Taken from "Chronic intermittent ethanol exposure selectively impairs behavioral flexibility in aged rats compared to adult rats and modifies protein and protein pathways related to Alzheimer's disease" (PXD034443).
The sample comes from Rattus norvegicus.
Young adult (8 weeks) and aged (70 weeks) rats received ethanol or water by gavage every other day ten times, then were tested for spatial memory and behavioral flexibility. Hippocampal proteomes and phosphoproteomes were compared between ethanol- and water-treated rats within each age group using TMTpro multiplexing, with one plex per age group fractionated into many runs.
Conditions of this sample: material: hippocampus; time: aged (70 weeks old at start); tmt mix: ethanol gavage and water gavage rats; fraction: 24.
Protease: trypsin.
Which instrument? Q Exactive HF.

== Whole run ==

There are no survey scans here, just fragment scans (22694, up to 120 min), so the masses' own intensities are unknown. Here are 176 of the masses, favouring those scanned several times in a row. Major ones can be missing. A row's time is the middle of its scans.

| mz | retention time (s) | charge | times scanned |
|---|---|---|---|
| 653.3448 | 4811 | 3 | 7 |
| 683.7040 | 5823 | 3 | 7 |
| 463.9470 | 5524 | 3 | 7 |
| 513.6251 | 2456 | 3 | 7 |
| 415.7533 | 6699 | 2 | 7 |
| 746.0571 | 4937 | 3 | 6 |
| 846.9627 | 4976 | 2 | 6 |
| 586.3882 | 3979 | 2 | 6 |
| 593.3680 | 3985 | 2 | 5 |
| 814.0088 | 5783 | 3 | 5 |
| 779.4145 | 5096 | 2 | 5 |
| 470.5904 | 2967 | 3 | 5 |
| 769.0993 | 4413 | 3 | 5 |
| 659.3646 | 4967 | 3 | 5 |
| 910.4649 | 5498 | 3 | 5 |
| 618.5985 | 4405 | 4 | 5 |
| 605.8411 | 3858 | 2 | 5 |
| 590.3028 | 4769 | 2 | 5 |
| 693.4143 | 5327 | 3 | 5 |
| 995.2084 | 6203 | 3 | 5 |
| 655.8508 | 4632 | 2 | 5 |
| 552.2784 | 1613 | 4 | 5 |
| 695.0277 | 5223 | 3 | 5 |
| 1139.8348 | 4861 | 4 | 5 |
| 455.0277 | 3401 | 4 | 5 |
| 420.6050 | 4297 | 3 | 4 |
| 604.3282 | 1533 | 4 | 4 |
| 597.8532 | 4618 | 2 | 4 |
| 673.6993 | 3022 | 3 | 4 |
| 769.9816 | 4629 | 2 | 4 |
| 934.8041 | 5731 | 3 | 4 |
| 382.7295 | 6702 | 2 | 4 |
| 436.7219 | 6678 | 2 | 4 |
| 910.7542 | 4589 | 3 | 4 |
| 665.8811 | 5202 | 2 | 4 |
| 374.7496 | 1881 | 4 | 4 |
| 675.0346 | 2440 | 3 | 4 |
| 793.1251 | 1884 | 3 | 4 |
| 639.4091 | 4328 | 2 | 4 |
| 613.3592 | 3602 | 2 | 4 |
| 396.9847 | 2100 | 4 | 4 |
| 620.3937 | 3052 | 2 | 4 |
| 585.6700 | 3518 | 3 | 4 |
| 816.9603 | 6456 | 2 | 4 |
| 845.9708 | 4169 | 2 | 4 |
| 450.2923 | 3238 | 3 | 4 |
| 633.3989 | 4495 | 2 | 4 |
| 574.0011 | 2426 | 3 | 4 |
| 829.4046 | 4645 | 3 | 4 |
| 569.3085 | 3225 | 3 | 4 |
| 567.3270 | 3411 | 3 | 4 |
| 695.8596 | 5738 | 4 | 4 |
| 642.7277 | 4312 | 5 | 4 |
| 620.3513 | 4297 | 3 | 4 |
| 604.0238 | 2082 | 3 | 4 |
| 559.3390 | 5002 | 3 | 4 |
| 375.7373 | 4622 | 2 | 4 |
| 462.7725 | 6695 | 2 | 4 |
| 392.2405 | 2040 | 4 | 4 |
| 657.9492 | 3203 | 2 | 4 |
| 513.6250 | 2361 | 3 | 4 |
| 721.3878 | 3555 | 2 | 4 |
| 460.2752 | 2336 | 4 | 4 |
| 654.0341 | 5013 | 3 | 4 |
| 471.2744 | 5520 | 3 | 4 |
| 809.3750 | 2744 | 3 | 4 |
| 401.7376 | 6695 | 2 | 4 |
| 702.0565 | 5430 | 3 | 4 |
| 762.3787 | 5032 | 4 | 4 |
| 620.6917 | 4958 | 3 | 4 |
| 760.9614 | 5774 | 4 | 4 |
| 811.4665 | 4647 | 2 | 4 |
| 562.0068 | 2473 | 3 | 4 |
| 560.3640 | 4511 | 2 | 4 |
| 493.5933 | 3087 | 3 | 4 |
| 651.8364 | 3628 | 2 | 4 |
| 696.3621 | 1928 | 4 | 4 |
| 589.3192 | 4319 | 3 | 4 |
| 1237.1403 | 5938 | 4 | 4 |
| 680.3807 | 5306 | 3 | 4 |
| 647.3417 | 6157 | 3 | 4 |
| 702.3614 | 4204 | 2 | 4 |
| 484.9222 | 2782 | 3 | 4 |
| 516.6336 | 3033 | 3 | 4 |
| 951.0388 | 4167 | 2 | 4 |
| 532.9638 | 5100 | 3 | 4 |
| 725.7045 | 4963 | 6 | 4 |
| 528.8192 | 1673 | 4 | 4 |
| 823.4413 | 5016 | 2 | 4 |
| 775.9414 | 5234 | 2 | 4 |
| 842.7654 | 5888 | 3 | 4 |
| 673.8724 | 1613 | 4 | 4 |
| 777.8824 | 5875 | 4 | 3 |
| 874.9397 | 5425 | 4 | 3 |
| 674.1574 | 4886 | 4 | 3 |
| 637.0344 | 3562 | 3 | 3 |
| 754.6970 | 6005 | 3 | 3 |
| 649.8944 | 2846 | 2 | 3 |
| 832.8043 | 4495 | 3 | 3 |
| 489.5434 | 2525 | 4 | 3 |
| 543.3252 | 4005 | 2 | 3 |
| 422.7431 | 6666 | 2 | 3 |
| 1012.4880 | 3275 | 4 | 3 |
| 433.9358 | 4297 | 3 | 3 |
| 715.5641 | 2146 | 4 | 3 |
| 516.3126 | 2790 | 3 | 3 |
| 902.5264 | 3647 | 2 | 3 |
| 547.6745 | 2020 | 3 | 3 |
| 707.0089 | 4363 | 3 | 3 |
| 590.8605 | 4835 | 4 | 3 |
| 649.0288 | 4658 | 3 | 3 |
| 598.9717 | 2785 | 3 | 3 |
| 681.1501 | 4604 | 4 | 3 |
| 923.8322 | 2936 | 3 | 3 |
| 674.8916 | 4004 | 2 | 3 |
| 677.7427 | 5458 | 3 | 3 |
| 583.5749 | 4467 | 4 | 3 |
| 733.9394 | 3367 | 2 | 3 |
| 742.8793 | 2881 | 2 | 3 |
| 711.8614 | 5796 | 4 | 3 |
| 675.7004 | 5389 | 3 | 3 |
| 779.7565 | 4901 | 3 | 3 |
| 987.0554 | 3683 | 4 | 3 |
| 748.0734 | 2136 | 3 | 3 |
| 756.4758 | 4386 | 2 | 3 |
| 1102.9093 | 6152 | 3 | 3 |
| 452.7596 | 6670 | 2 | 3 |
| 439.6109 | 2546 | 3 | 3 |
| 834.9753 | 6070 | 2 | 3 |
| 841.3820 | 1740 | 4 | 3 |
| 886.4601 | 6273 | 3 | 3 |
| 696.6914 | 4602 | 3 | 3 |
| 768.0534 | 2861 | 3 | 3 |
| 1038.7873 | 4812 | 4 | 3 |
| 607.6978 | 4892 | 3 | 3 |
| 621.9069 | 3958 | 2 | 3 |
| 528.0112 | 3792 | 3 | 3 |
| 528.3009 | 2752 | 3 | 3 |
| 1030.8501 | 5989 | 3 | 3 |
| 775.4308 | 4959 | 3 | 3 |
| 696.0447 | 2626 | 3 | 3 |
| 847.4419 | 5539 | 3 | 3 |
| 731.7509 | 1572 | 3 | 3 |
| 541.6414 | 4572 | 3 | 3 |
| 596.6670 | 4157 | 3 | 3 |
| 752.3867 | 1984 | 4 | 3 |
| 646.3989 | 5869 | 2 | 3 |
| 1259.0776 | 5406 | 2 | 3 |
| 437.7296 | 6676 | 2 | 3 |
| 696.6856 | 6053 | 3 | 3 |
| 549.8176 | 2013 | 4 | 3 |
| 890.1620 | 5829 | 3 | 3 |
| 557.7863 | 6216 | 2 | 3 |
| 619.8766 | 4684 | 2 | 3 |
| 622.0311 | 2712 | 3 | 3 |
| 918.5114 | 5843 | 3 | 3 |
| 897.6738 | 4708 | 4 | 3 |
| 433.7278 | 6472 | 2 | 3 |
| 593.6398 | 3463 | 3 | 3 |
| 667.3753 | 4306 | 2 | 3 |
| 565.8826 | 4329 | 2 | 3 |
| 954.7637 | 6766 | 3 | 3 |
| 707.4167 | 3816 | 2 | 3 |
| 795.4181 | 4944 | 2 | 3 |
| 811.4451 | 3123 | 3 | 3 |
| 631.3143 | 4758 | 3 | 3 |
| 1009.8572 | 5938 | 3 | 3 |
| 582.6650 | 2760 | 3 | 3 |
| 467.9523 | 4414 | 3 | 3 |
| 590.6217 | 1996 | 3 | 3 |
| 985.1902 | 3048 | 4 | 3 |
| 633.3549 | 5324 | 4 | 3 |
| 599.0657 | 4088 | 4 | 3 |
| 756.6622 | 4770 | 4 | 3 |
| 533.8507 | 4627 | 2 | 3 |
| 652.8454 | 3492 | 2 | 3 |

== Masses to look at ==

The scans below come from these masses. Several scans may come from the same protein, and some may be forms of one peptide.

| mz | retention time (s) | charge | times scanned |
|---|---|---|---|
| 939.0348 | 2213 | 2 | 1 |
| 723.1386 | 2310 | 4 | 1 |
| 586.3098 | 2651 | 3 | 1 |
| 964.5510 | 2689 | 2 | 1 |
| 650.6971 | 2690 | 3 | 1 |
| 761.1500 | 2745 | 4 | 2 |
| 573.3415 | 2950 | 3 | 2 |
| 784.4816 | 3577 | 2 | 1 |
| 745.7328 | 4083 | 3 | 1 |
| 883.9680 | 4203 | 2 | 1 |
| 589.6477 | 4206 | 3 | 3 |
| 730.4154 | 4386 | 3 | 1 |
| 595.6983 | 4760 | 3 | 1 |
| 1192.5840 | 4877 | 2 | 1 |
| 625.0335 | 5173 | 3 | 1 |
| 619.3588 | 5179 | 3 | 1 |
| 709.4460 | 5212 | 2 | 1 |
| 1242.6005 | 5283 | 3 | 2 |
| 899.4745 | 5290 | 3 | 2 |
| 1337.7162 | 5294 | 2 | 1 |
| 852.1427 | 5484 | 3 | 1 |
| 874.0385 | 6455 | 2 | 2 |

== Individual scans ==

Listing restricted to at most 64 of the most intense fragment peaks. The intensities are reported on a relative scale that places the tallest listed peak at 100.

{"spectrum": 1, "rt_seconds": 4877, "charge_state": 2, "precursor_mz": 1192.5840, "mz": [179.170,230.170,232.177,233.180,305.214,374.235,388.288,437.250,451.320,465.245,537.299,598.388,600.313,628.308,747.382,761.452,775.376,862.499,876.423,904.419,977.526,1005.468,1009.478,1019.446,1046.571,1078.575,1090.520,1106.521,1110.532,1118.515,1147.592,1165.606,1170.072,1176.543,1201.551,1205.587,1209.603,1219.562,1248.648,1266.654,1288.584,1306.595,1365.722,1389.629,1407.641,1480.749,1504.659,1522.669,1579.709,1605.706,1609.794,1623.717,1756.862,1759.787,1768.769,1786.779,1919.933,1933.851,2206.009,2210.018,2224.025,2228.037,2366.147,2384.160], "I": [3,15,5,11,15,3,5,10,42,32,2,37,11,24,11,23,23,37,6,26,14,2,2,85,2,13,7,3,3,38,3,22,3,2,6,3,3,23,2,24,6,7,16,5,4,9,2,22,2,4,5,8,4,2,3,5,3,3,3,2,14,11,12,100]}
Leading candidate: [+304.2071]-C[+57.0215]YFEDVTSTDTYFK[+304.2071]
Match probability: 99%
Other possibilities: none
Labelled peaks:
305.214: tag ion
437.250: a1
451.320: y1
465.245: b1
598.388: y2
600.313: a2
628.308: b2
747.382: a3
761.452: y3
775.376: b3
862.499: y4
876.423: a4
904.419: b4
977.526: y5
1019.446: b5
1078.575: y6
1090.520: a6
1118.515: b6
1147.592: y7-H2O
1165.606: y7
1201.551: b7-H2O
1219.562: b7
1248.648: y8-H2O
1266.654: y8
1288.584: b8-H2O
1306.595: b8
1365.722: y9
1389.629: b9-H2O
1407.641: b9
1480.749: y10
1504.659: b10-H2O
1522.669: b10
1605.706: b11-H2O
1609.794: y11
1623.717: b11
1756.862: y12
1768.769: b12-H2O
1786.779: b12
1919.933: y13
1933.851: b13
2384.160: parent

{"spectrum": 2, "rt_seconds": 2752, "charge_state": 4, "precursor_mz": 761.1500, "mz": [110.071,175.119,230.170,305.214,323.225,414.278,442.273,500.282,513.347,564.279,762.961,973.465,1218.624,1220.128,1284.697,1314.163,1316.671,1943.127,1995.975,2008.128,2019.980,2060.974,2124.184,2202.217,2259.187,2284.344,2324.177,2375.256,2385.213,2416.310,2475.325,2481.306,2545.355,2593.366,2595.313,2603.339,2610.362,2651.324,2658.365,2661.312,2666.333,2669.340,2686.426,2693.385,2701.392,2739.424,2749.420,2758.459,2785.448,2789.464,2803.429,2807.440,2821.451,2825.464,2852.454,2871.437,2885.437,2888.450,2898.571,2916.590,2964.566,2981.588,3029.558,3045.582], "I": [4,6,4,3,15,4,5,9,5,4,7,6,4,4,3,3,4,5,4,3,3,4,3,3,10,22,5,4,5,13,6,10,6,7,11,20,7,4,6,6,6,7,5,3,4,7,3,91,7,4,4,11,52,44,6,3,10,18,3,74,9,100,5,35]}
Leading candidate: no peptide assigned

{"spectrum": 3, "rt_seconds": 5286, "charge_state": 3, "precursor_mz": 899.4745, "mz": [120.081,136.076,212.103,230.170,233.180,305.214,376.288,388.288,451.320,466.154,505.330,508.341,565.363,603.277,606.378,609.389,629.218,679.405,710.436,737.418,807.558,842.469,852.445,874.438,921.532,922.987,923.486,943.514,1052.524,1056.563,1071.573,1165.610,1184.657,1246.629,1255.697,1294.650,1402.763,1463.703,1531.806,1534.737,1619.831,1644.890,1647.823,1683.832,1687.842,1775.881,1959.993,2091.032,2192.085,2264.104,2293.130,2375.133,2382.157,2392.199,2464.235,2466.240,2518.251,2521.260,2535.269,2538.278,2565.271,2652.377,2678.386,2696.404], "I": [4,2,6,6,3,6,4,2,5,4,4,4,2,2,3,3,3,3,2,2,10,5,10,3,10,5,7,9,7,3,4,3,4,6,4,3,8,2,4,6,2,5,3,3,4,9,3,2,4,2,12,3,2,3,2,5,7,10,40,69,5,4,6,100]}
Leading candidate: not identified

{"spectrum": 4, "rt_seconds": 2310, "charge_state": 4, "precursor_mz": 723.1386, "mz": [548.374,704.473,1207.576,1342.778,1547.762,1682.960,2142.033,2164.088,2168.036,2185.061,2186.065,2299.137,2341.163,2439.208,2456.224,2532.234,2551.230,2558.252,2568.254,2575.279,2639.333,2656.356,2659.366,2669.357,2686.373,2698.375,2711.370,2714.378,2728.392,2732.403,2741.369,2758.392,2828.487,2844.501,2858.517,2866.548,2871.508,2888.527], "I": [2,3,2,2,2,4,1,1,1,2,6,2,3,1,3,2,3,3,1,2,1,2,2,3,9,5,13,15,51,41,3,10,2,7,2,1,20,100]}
Leading candidate: [+304.2071]-GLSYETTESPRPVGQAADRPK[+304.2071] + a sodium ion in place of a proton (+21.982 Da) (site open)
Match probability: 40%
Other possibilities: none
Labelled peaks:
548.374: y2
704.473: y3
1207.576: b8
1342.778: y10
1547.762: b11
1682.960: y13
2168.036: b18-H2O
2186.065: b18
2439.208: b20

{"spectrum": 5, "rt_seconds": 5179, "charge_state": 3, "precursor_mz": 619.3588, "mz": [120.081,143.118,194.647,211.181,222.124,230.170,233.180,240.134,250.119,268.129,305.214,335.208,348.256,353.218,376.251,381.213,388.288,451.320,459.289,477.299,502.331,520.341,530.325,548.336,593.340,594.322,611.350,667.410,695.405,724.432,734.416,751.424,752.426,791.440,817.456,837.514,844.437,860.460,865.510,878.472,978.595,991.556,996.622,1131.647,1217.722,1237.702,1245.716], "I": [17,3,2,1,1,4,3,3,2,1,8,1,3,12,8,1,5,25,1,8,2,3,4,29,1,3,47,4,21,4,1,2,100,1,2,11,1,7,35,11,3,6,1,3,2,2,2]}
Leading candidate: [+304.2071]-ATAFGILN[-17.0265]GLC[+57.0215]K[+304.2071]
Match probability: 75%
Other possibilities: none
Labelled peaks:
120.081: imm(F)
268.129: int LN[-17.0265]G
305.214: tag ion
348.256: a1
376.251: b1
381.213: int GILN[-17.0265]
451.320: y1
459.289: b2-H2O
477.299: b2
520.341: a3
530.325: b3-H2O
548.336: b3
593.340: y2-H2O
594.322: y2-NH3
611.350: y2
667.410: a4
695.405: b4
724.432: y3
734.416: b5-H2O
752.426: b5
837.514: a6
865.510: b6
878.472: y5
978.595: b7
991.556: y6
1217.722: a10
1245.716: b10

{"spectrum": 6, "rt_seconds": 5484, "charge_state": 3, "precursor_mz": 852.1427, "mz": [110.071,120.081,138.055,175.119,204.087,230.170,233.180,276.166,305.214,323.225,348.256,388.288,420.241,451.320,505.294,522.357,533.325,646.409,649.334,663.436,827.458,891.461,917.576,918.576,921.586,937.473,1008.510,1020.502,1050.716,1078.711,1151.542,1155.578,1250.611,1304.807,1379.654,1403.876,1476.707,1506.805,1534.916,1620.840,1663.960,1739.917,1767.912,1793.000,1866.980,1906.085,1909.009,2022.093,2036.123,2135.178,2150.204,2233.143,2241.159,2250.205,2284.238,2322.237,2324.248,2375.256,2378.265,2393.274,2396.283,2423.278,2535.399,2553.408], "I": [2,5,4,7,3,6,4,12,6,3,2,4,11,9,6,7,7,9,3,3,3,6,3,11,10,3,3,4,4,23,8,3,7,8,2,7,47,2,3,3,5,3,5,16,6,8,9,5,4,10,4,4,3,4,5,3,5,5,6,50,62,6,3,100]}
Leading candidate: [+304.2071]-DILK[+304.2071]PEVMEEIMLETR
Match probability: 99%
Other possibilities: none
Labelled peaks:
175.119: y1
276.166: y2
305.214: tag ion
420.241: b1
533.325: b2
646.409: b3
649.334: y5
891.461: y7
1020.502: y8
1050.716: a4
1078.711: b4
1151.542: y9
1250.611: y10
1304.807: b6
1379.654: y11
1403.876: b7
1476.707: y12
1534.916: b8
1663.960: b9
1793.000: b10
1906.085: b11
1909.009: y13
2022.093: y14
2135.178: y15
2150.204: b13

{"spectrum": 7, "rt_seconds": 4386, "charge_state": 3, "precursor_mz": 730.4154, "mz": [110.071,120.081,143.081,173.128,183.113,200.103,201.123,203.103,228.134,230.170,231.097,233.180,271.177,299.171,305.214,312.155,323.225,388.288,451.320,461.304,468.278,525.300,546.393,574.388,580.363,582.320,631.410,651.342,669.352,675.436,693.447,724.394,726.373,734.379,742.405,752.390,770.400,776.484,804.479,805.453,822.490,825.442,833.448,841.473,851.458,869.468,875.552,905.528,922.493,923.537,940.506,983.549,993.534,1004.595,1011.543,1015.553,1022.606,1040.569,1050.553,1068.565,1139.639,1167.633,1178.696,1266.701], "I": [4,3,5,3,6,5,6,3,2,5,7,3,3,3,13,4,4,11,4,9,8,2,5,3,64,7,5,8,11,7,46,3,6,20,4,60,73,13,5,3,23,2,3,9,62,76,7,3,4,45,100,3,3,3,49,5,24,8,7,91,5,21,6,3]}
Leading candidate: [+304.2071]-YGGSTVAAGVVTEIK[+304.2071]E
Match probability: 99%
Other possibilities: none
Labelled peaks:
143.081: int AA
173.128: int TV-CO
183.113: int TV-H2O
200.103: int AAG
201.123: int TV
203.103: int TE-CO
228.134: int AGV
231.097: int TE
299.171: int VAAG
305.214: tag ion
468.278: b1
525.300: b2
546.393: int IK[+304.2071]
580.363: y2
582.320: b3
651.342: b4-H2O
669.352: b4
675.436: y3-H2O
693.447: y3
742.405: a5
752.390: b5-H2O
770.400: b5
776.484: int TEIK[+304.2071]
804.479: y4-H2O
822.490: y4
841.473: a6
851.458: b6-H2O
869.468: b6
905.528: y5-H2O
922.493: b7-H2O
923.537: y5
940.506: b7
983.549: a8
993.534: b8-H2O
1004.595: y6-H2O
1011.543: b8
1022.606: y6
1040.569: a9
1050.553: b9-H2O
1068.565: b9
1139.639: a10
1167.633: b10
1178.696: y8
1266.701: b11

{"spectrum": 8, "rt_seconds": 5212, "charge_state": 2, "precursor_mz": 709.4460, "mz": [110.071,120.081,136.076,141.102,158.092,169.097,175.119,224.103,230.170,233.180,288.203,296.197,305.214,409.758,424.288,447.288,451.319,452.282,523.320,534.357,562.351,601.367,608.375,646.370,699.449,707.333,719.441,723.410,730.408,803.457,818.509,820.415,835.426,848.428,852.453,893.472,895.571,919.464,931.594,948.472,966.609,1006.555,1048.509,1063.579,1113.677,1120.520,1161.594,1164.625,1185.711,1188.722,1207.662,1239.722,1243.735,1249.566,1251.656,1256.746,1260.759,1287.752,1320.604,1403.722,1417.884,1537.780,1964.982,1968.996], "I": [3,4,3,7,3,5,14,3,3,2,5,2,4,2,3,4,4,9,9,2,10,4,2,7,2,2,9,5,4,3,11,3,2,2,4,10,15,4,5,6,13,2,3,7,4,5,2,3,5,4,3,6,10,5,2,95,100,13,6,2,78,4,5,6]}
Leading candidate: [+304.2071]-FAPVVLQALR
Match probability: 99%
Other possibilities: none
Labelled peaks:
120.081: imm(F)
158.092: y1-NH3
175.119: y1
288.203: y2
305.214: tag ion
424.288: a1
452.282: b1
523.320: b2
699.449: y6
719.441: b4
818.509: b5
895.571: y8
931.594: b6
966.609: y9
1417.884: parent
Likely co-fragmented peptide: [+304.2071]-RFDEILEASDGIMVAR, charge 3, m/z 709.38; its peaks: y6 646.370, b3 723.410, y8 848.428, b4 852.453, y9 919.464, y10 1048.509, y11 1161.594, b7 1207.662, y13 1403.722, b11 1537.780

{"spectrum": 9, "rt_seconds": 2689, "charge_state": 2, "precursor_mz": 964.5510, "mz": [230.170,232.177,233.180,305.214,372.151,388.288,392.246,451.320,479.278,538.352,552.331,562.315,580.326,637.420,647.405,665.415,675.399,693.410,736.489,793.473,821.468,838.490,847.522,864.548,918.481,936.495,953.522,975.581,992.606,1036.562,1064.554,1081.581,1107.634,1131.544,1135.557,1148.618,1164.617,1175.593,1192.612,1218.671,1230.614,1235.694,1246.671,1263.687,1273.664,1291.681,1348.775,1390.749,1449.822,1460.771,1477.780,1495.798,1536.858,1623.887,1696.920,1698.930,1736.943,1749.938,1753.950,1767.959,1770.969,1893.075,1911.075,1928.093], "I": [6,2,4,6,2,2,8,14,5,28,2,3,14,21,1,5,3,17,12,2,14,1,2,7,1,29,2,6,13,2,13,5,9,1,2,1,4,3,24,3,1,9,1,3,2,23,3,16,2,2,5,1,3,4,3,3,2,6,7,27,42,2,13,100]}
Leading candidate: [+304.2071]-SSTIQDQQVVSK[+304.2071]
Match probability: 99%
Other possibilities: none
Labelled peaks:
305.214: tag ion
372.151: int QDQ
392.246: b1
451.320: y1
479.278: b2
538.352: y2
552.331: a3
562.315: b3-H2O
580.326: b3
637.420: y3
665.415: a4
675.399: b4-H2O
693.410: b4
736.489: y4
793.473: a5
821.468: b5
847.522: y5-NH3
864.548: y5
918.481: b6-H2O
936.495: b6
975.581: y6-NH3
992.606: y6
1036.562: a7
1064.554: b7
1107.634: y7
1164.617: a8
1175.593: b8-NH3
1192.612: b8
1218.671: y8-NH3
1235.694: y8
1263.687: a9
1273.664: b9-H2O
1291.681: b9
1348.775: y9
1390.749: b10
1449.822: y10
1477.780: b11
1536.858: y11
1928.093: parent

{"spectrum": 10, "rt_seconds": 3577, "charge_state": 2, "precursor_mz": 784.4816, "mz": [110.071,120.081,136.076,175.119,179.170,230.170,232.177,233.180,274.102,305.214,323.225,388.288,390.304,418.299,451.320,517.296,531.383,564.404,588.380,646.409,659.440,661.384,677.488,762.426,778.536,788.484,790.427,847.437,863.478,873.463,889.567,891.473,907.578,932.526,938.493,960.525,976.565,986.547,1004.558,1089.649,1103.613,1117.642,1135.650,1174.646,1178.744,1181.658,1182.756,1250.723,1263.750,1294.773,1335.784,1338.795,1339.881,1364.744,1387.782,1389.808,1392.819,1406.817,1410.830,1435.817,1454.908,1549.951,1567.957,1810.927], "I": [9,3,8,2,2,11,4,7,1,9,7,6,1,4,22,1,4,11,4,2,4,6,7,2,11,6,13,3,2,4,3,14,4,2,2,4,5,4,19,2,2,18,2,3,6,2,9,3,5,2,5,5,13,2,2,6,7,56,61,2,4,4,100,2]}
Leading candidate: [+42.0106]-ADK[+304.2071]ETLLK[+304.2071]
Match probability: 99%
Other possibilities: none
Labelled peaks:
305.214: tag ion
451.320: y1
564.404: y2
661.384: b3
677.488: y3
762.426: a4
778.536: y4
790.427: b4
863.478: a5
873.463: b5-H2O
889.567: y5-H2O
891.473: b5
907.578: y5
976.565: a6
986.547: b6-H2O
1004.558: b6
1089.649: a7
1117.642: b7
1339.881: y6
1454.908: y7
1567.957: parent

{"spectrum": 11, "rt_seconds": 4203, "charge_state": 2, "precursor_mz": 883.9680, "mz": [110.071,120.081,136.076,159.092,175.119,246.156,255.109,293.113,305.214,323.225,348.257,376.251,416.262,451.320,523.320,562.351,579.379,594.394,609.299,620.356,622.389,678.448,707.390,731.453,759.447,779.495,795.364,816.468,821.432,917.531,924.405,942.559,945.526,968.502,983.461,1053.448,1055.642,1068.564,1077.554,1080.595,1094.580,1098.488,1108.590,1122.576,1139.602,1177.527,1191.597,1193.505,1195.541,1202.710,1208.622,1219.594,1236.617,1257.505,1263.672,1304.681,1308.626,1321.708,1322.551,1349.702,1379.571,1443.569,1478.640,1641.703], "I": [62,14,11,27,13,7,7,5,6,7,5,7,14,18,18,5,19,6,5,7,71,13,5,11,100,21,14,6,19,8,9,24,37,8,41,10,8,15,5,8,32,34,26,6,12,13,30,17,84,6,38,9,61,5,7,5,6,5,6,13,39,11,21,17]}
Leading candidate: NGTYEFLYTVQK[+304.2071]
Match probability: 90%
Other possibilities: none
Labelled peaks:
120.081: imm(F)
136.076: imm(Y)
255.109: b3-H2O
305.214: tag ion
451.320: y1
562.351: y2-NH3
579.379: y2
678.448: y3
779.495: y4
942.559: y5
1055.642: y6
1202.710: y7

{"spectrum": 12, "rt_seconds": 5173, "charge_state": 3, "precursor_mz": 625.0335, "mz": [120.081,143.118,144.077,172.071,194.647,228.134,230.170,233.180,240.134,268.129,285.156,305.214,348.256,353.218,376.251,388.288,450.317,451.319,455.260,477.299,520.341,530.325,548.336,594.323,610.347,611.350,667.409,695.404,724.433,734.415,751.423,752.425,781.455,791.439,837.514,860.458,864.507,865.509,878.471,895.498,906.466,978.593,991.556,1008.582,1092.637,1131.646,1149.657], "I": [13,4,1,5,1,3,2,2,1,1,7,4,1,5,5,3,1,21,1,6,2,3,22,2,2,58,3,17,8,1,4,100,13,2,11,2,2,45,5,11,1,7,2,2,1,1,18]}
Leading candidate: [+304.2071]-ATAFGILNGLC[+57.0215]K[+304.2071]
Match probability: 99%
Other possibilities: none
Labelled peaks:
120.081: imm(F)
144.077: int NG-CO
172.071: int NG
228.134: int LN
285.156: int LNG
305.214: tag ion
348.256: a1
376.251: b1
451.319: y1
477.299: b2
520.341: a3
530.325: b3-H2O
548.336: b3
594.323: y2-NH3
611.350: y2
667.409: a4
695.404: b4
724.433: y3
734.415: b5-H2O
752.425: b5
781.455: y4
837.514: a6
865.509: b6
878.471: y5-NH3
895.498: y5
978.593: b7
991.556: y6-NH3
1008.582: y6
1092.637: b8
1131.646: b9-H2O
1149.657: b9

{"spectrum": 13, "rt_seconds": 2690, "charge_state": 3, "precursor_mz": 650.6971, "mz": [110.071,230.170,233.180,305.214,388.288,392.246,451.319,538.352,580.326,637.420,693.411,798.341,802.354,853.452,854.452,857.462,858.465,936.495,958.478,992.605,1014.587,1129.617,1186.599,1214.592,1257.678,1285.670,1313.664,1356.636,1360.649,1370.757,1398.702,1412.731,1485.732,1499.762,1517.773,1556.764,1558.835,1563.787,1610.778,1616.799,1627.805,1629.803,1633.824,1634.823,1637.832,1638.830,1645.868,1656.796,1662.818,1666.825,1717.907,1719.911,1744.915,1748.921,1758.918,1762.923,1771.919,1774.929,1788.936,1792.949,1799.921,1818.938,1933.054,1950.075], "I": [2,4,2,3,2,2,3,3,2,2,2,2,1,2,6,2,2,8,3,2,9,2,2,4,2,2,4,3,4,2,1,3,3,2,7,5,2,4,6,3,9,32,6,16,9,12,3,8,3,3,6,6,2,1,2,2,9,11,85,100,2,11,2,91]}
Leading candidate: [+304.2071]-SSTIQDQQVVSK[+304.2071] with a sodium ion in place of a proton (+21.982 Da); the site is not settled
Match probability: 40%
Other possibilities: none
Labelled peaks:
305.214: tag ion
392.246: b1
451.319: y1
538.352: y2
580.326: b3
637.420: y3
693.411: b4
958.478: b6
992.605: y6
1129.617: y7
1186.599: a8
1214.592: b8
1257.678: y8
1285.670: a9
1313.664: b9
1370.757: y9
1412.731: b10
1499.762: b11
1558.835: y11
1950.075: parent

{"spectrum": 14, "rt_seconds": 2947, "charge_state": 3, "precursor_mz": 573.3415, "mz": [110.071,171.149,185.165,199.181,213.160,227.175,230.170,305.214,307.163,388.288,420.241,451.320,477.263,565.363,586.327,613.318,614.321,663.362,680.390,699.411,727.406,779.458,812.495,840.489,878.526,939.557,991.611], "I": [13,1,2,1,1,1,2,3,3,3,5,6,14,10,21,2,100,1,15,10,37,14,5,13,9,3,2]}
Leading candidate: [+304.2071]-N[+0.9840]GHIIVVDNK[+304.2071]
Match probability: 99%
Other possibilities: none
Labelled peaks:
110.071: imm(H)
185.165: int IV-CO
199.181: int II-CO
213.160: int IV
227.175: int II
305.214: tag ion
420.241: b1
451.320: y1
477.263: b2
565.363: y2
586.327: a3
614.321: b3
663.362: y3-NH3
680.390: y3
699.411: a4
727.406: b4
779.458: y4
812.495: a5
840.489: b5
878.526: y5
939.557: b6
991.611: y6

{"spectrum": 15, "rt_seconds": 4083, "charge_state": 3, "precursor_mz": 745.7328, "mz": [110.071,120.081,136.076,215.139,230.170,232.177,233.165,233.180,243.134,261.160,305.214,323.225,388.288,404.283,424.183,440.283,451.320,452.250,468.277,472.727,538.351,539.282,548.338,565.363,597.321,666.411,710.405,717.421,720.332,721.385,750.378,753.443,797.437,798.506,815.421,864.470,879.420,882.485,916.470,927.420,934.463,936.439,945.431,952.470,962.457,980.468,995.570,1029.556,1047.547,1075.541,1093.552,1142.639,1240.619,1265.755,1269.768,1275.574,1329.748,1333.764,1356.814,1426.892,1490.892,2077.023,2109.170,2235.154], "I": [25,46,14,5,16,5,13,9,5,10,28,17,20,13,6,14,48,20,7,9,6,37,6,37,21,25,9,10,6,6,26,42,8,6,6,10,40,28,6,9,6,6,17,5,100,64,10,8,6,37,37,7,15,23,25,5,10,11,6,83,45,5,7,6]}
Leading candidate: [+304.2071]-M[+15.9949]SPNETLFLESTNK[+304.2071]
Match probability: 99%
Other possibilities: none
Labelled peaks:
120.081: imm(F)
215.139: int TL
233.165: int LF-CO
243.134: int LE
261.160: int LF
305.214: tag ion
451.320: y1
452.250: b1
539.282: b2
548.338: y2-NH3
565.363: y2
666.411: y3
750.378: b4
753.443: y4
815.421: b5-CH4SO
864.470: y5-H2O
879.420: b5
882.485: y5
916.470: b6-CH4SO
952.470: a6
962.457: b6-H2O
980.468: b6
995.570: y6
1029.556: b7-CH4SO
1075.541: b7-H2O
1093.552: b7
1142.639: y7
1240.619: b8

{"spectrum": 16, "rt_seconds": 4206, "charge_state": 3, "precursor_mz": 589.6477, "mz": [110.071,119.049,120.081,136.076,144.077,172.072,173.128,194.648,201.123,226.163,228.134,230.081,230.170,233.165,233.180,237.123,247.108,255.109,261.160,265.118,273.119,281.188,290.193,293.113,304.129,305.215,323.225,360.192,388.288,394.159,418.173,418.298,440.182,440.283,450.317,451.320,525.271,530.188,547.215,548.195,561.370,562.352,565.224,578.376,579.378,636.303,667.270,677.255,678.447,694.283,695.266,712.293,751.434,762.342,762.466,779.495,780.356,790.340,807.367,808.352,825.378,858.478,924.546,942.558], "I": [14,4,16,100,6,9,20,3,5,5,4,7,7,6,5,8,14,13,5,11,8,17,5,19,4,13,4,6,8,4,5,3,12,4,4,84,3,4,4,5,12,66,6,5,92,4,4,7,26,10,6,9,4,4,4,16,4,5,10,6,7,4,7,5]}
The same neutral mass as scan 11, at another charge and at about the same time. Shared peaks include that scan's y1, y2, y3, y4 and y5.
Leading candidate: NGTYEFLYTVQK[+304.2071]
Match probability: 99%
Other possibilities: none
Labelled peaks:
120.081: imm(F)
136.076: imm(Y)
144.077: a2
172.072: b2
173.128: int TV-CO
201.123: int TV
226.163: y1²⁺
228.134: int VQ
233.165: int FL-CO
237.123: int TY-CO
247.108: int TY-H2O
255.109: b3-H2O
261.160: int FL
265.118: int TY
273.119: b3
290.193: y2²⁺
293.113: int YE
305.215: tag ion
394.159: int TYE
418.173: b4-H2O
440.182: int YEF
451.320: y1
525.271: int FLYT
547.215: b5-H2O
548.195: b5-NH3
561.370: y2-H2O
562.352: y2-NH3
565.224: b5
579.378: y2
678.447: y3
694.283: b6-H2O
695.266: b6-NH3
712.293: b6
762.466: y4-NH3
779.495: y4
807.367: b7-H2O
808.352: b7-NH3
825.378: b7
924.546: y5-H2O
942.558: y5

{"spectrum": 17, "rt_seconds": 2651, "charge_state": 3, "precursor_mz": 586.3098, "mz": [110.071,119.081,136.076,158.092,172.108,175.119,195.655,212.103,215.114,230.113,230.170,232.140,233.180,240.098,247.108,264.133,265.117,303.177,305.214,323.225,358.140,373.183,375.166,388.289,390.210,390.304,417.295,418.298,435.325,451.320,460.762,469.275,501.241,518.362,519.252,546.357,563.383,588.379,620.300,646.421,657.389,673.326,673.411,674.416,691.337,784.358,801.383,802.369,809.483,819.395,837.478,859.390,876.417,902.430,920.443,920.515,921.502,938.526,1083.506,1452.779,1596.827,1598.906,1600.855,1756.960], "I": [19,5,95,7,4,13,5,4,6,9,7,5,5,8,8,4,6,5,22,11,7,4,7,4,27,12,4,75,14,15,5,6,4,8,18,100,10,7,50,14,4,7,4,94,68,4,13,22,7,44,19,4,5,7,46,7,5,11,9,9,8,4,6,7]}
Leading candidate: [+304.2071]-LQQYTQATESAGR
Match probability: 99%
Other possibilities: none
Labelled peaks:
136.076: imm(Y)
158.092: y1-NH3
175.119: y1
212.103: int TQ-H2O
215.114: y2-NH3
230.113: int TQ
232.140: y2
247.108: int YT-H2O
265.117: int YT
303.177: y3
305.214: tag ion
373.183: y4-NH3
390.210: y4
390.304: a1
418.298: b1
501.241: y5-H2O
518.362: a2
519.252: y5
546.357: b2
620.300: y6
646.421: a3
657.389: b3-NH3
673.326: y7-H2O
674.416: b3
691.337: y7
801.383: y8-H2O
802.369: y8-NH3
809.483: a4
819.395: y8
837.478: b4
902.430: y9-H2O
920.443: y9
920.515: b5-H2O
921.502: b5-NH3
938.526: b5
1083.506: y10

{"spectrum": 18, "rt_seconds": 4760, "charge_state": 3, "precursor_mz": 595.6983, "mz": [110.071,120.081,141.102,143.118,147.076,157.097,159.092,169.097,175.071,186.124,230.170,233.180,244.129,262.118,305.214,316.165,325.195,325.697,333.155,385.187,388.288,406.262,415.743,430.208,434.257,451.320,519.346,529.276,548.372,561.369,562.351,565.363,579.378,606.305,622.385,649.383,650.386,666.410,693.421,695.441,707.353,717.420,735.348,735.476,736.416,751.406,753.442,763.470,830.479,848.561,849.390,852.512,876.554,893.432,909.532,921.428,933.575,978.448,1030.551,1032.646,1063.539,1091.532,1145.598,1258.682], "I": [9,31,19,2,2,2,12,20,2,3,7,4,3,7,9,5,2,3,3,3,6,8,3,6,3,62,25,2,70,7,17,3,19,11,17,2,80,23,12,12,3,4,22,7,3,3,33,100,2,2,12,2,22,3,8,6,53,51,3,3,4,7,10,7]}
Leading candidate: [+304.2071]-TIMLLGVSSQK[+304.2071]
Match probability: 99%
Other possibilities: none
Labelled peaks:
147.076: int SS-CO
157.097: int GV
175.071: int SS
244.129: int GVS
305.214: tag ion
325.195: y3-NH3²⁺
406.262: b1
451.320: y1
519.346: b2
561.369: y2-H2O
562.351: y2-NH3
579.378: y2
622.385: a3
649.383: y3-NH3
650.386: b3
666.410: y3
735.476: a4
736.416: y4-NH3
753.442: y4
763.470: b4
848.561: a5
852.512: y5
876.554: b5
909.532: y6
933.575: b6
1032.646: b7
Likely co-fragmented peptide: [+304.2071]-EGDEWGIFPK[+304.2071], charge 3, m/z 595.99; its peaks: y2 548.372, b3 606.305, y3 695.441, b4 735.348, b5 921.428, b6 978.448, b7 1091.532

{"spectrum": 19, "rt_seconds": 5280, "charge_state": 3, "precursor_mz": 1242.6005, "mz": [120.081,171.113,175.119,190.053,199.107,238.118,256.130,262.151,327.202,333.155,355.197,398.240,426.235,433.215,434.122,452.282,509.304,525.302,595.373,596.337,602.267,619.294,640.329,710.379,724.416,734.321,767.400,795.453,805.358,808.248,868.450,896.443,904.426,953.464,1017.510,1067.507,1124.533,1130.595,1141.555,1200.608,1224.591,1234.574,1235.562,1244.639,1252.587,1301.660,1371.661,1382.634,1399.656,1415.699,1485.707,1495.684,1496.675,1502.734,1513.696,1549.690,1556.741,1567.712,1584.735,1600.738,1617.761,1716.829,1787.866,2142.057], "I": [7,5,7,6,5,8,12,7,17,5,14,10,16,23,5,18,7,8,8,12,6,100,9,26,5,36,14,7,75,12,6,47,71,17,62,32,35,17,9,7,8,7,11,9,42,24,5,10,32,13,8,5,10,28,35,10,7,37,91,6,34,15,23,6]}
Leading candidate: [+304.2071]-FGSNGEGNGQFNAPTGVAVDSNGNIIVADWGNSR
Match probability: 99%
Other possibilities: none
Labelled peaks:
120.081: imm(F)
171.113: int VA
175.119: y1
199.107: int PT
238.118: int PTG-H2O
256.130: int PTG
262.151: y2
327.202: int GVAV
333.155: int GQF
355.197: int PTGV
398.240: int GNII
426.235: int PTGVA
433.215: y4
452.282: b1
509.304: b2
525.302: int PTGVAV
596.337: b3
602.267: y5-NH3
619.294: y5
710.379: b4
734.321: y6
767.400: b5
805.358: y7
868.450: a6
896.443: b6
904.426: y8
953.464: b7
1017.510: y9
1067.507: b8
1124.533: b9
1130.595: y10
1224.591: a10
1234.574: b10-H2O
1235.562: b10-NH3
1244.639: y11
1252.587: b10
1301.660: y12
1371.661: a11
1382.634: b11-NH3
1399.656: b11
1415.699: y13
1485.707: y14-NH3
1495.684: b12-H2O
1496.675: b12-NH3
1502.734: y14
1513.696: b12
1556.741: a13
1567.712: b13-NH3
1584.735: b13
1600.738: y15-NH3
1617.761: y15
1716.829: y16
1787.866: y17
2142.057: y21

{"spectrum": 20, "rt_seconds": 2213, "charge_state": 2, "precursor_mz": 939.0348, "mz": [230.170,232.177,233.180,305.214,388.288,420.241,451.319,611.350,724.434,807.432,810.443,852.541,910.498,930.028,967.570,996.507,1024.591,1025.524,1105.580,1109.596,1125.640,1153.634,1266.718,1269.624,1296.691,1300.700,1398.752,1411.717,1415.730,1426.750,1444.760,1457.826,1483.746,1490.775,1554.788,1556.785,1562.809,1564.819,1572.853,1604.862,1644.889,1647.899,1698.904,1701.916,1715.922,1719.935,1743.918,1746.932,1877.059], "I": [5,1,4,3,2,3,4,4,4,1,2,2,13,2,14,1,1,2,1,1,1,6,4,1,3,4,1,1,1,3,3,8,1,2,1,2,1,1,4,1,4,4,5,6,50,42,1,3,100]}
Leading candidate: [+304.2071]-DK[+304.2071]DGELC[+57.0215]K[+304.2071]
Match probability: 99%
Other possibilities: none
Labelled peaks:
305.214: tag ion
420.241: b1
451.319: y1
611.350: y2
724.434: y3
852.541: b2
910.498: y5
930.028: parent-H2O²⁺
967.570: b3
1024.591: b4
1025.524: y6
1125.640: a5
1153.634: b5
1266.718: b6
1398.752: a7
1426.750: b7
1457.826: y7
1877.059: parent

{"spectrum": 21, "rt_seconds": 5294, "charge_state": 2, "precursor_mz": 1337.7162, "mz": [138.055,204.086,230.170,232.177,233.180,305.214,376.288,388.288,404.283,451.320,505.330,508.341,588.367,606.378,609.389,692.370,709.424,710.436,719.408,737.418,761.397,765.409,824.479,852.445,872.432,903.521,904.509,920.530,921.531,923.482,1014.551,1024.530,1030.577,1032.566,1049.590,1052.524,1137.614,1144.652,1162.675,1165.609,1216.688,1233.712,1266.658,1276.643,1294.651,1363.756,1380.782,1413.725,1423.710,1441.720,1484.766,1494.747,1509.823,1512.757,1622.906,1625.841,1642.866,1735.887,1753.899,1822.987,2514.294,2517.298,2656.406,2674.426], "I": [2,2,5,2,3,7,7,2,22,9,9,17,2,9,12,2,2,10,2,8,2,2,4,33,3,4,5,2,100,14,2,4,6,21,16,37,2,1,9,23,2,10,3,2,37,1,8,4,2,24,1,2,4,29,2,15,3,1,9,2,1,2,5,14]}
Leading candidate: [+304.2071]-VTTMDAELEFAIQPNTTGK[+304.2071]
Match probability: 99%
Other possibilities: none
Labelled peaks:
305.214: tag ion
376.288: a1
404.283: b1
451.320: y1
505.330: b2
508.341: y2
588.367: b3-H2O
606.378: b3
609.389: y3
709.424: a4
710.436: y4
719.408: b4-H2O
737.418: b4
824.479: y5
852.445: b5
903.521: y6-H2O
904.509: y6-NH3
921.531: y6
923.482: b6
1024.530: a7
1032.566: y7-NH3
1049.590: y7
1052.524: b7
1137.614: a8
1162.675: y8
1165.609: b8
1216.688: y9-NH3
1233.712: y9
1266.658: a9
1276.643: b9-H2O
1294.651: b9
1363.756: y10-NH3
1380.782: y10
1413.725: a10
1423.710: b10-H2O
1441.720: b10
1484.766: a11
1494.747: b11-H2O
1509.823: y11
1512.757: b11
1622.906: y12
1625.841: b12
1735.887: b13-H2O
1753.899: b13
1822.987: y14
2674.426: parent

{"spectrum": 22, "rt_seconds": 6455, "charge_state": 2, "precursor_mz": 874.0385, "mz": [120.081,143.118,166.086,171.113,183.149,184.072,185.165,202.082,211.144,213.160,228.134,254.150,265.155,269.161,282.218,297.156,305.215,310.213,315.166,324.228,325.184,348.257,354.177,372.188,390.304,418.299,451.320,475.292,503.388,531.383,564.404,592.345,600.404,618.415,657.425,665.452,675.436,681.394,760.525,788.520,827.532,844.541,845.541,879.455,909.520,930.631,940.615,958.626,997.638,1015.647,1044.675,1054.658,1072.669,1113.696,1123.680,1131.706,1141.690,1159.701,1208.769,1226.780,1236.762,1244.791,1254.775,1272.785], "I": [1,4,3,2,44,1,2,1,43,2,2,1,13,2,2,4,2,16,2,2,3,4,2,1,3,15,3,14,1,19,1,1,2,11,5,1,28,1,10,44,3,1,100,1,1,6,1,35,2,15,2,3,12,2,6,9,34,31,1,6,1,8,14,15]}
Leading candidate: [+304.2071]-LISGIGIGGSLPIVF
Match probability: 99%
Other possibilities: none
Labelled peaks:
120.081: imm(F)
143.118: int GI-CO
166.086: y1
171.113: int GI
183.149: int LP-CO
184.072: int GGS-H2O
185.165: int IV-CO
202.082: int GGS
211.144: int LP
213.160: int IV
228.134: int GIG
265.155: y2
305.215: tag ion
310.213: int PIV
315.166: int SGIG
324.228: int LPI
390.304: a1
418.299: b1
475.292: y4
503.388: a2
531.383: b2
600.404: b3-H2O
618.415: b3
657.425: b4-H2O
675.436: b4
760.525: a5
788.520: b5
827.532: b6-H2O
845.541: b6
930.631: a7
940.615: b7-H2O
958.626: b7
997.638: b8-H2O
1015.647: b8
1044.675: a9
1054.658: b9-H2O
1072.669: b9
1131.706: a10
1141.690: b10-H2O
1159.701: b10
1244.791: a11
1254.775: b11-H2O
1272.785: b11

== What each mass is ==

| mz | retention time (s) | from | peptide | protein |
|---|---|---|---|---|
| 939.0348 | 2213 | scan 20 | [+304.2071]-DK[+304.2071]DGELC[+57.0215]K[+304.2071] | Trim2 |
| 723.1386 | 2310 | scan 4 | [+304.2071]-GLSYETTESPRPVGQAADRPK[+304.2071] and a sodium ion in place of a proton (+21.982 Da), position not fixed by the fragments (only a guess) | Rtn1, if the peptide is right |
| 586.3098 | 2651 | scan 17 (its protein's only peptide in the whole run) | [+304.2071]-LQQYTQATESAGR | Lsp1 (rests on one peptide) |
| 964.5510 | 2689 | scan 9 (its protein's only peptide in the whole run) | [+304.2071]-SSTIQDQQVVSK[+304.2071] | Wasf3 (rests on one peptide) |
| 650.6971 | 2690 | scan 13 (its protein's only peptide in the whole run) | [+304.2071]-SSTIQDQQVVSK[+304.2071] with a sodium ion in place of a proton (+21.982 Da); the site is not settled (only a guess) | Wasf3, if the peptide is right (rests on one peptide) |
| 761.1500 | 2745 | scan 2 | unknown | - |
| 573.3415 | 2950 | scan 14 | [+304.2071]-N[+0.9840]GHIIVVDNK[+304.2071] | Trim2 (or a close relative) |
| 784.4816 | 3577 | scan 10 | [+42.0106]-ADK[+304.2071]ETLLK[+304.2071] | Htatip2 |
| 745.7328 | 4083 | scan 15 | [+304.2071]-M[+15.9949]SPNETLFLESTNK[+304.2071] | Rragc |
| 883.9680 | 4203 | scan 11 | NGTYEFLYTVQK[+304.2071] | Trim2 |
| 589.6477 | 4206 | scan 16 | NGTYEFLYTVQK[+304.2071] | Trim2 |
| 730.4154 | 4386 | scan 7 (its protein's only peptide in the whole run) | [+304.2071]-YGGSTVAAGVVTEIK[+304.2071]E | Hbs1l (rests on one peptide) |
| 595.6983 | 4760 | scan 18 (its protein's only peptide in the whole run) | [+304.2071]-TIMLLGVSSQK[+304.2071] | Rasgrp1 (rests on one peptide) |
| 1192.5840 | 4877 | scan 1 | [+304.2071]-C[+57.0215]YFEDVTSTDTYFK[+304.2071] | Sv2b |
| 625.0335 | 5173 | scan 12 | [+304.2071]-ATAFGILNGLC[+57.0215]K[+304.2071] | Sv2b |
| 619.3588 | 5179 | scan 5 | [+304.2071]-ATAFGILN[-17.0265]GLC[+57.0215]K[+304.2071] (uncertain) | Sv2b, if the peptide is right |
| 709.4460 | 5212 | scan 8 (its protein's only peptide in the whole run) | [+304.2071]-FAPVVLQALR | Thnsl1 (rests on one peptide) |
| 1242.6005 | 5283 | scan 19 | [+304.2071]-FGSNGEGNGQFNAPTGVAVDSNGNIIVADWGNSR | Trim2 |
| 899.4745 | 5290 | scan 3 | unknown | - |
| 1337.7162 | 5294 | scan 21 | [+304.2071]-VTTMDAELEFAIQPNTTGK[+304.2071] | Ezr (or a close relative) |
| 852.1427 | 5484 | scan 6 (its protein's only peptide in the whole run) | [+304.2071]-DILK[+304.2071]PEVMEEIMLETR | Exosc2 (rests on one peptide) |
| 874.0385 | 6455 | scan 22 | [+304.2071]-LISGIGIGGSLPIVF | Sv2b |

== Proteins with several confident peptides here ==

- Scans 1, 12 and 22: 3 peptides of Synaptic vesicle glycoprotein 2B (Sv2b, Q63564). These scans cover residues 206-220, 477-490 and 624-635 of its 683 residues. Scan 5 may belong here too.
- Scans 11, 14, 16, 19 and 20: 4 peptides of Tripartite motif-containing protein 2 (Trim2, D3ZQG6). These scans cover residues 352-359, 386-397, 586-595 and 659-692 of its 744 residues. 1 of the peptides could also come from a close relative.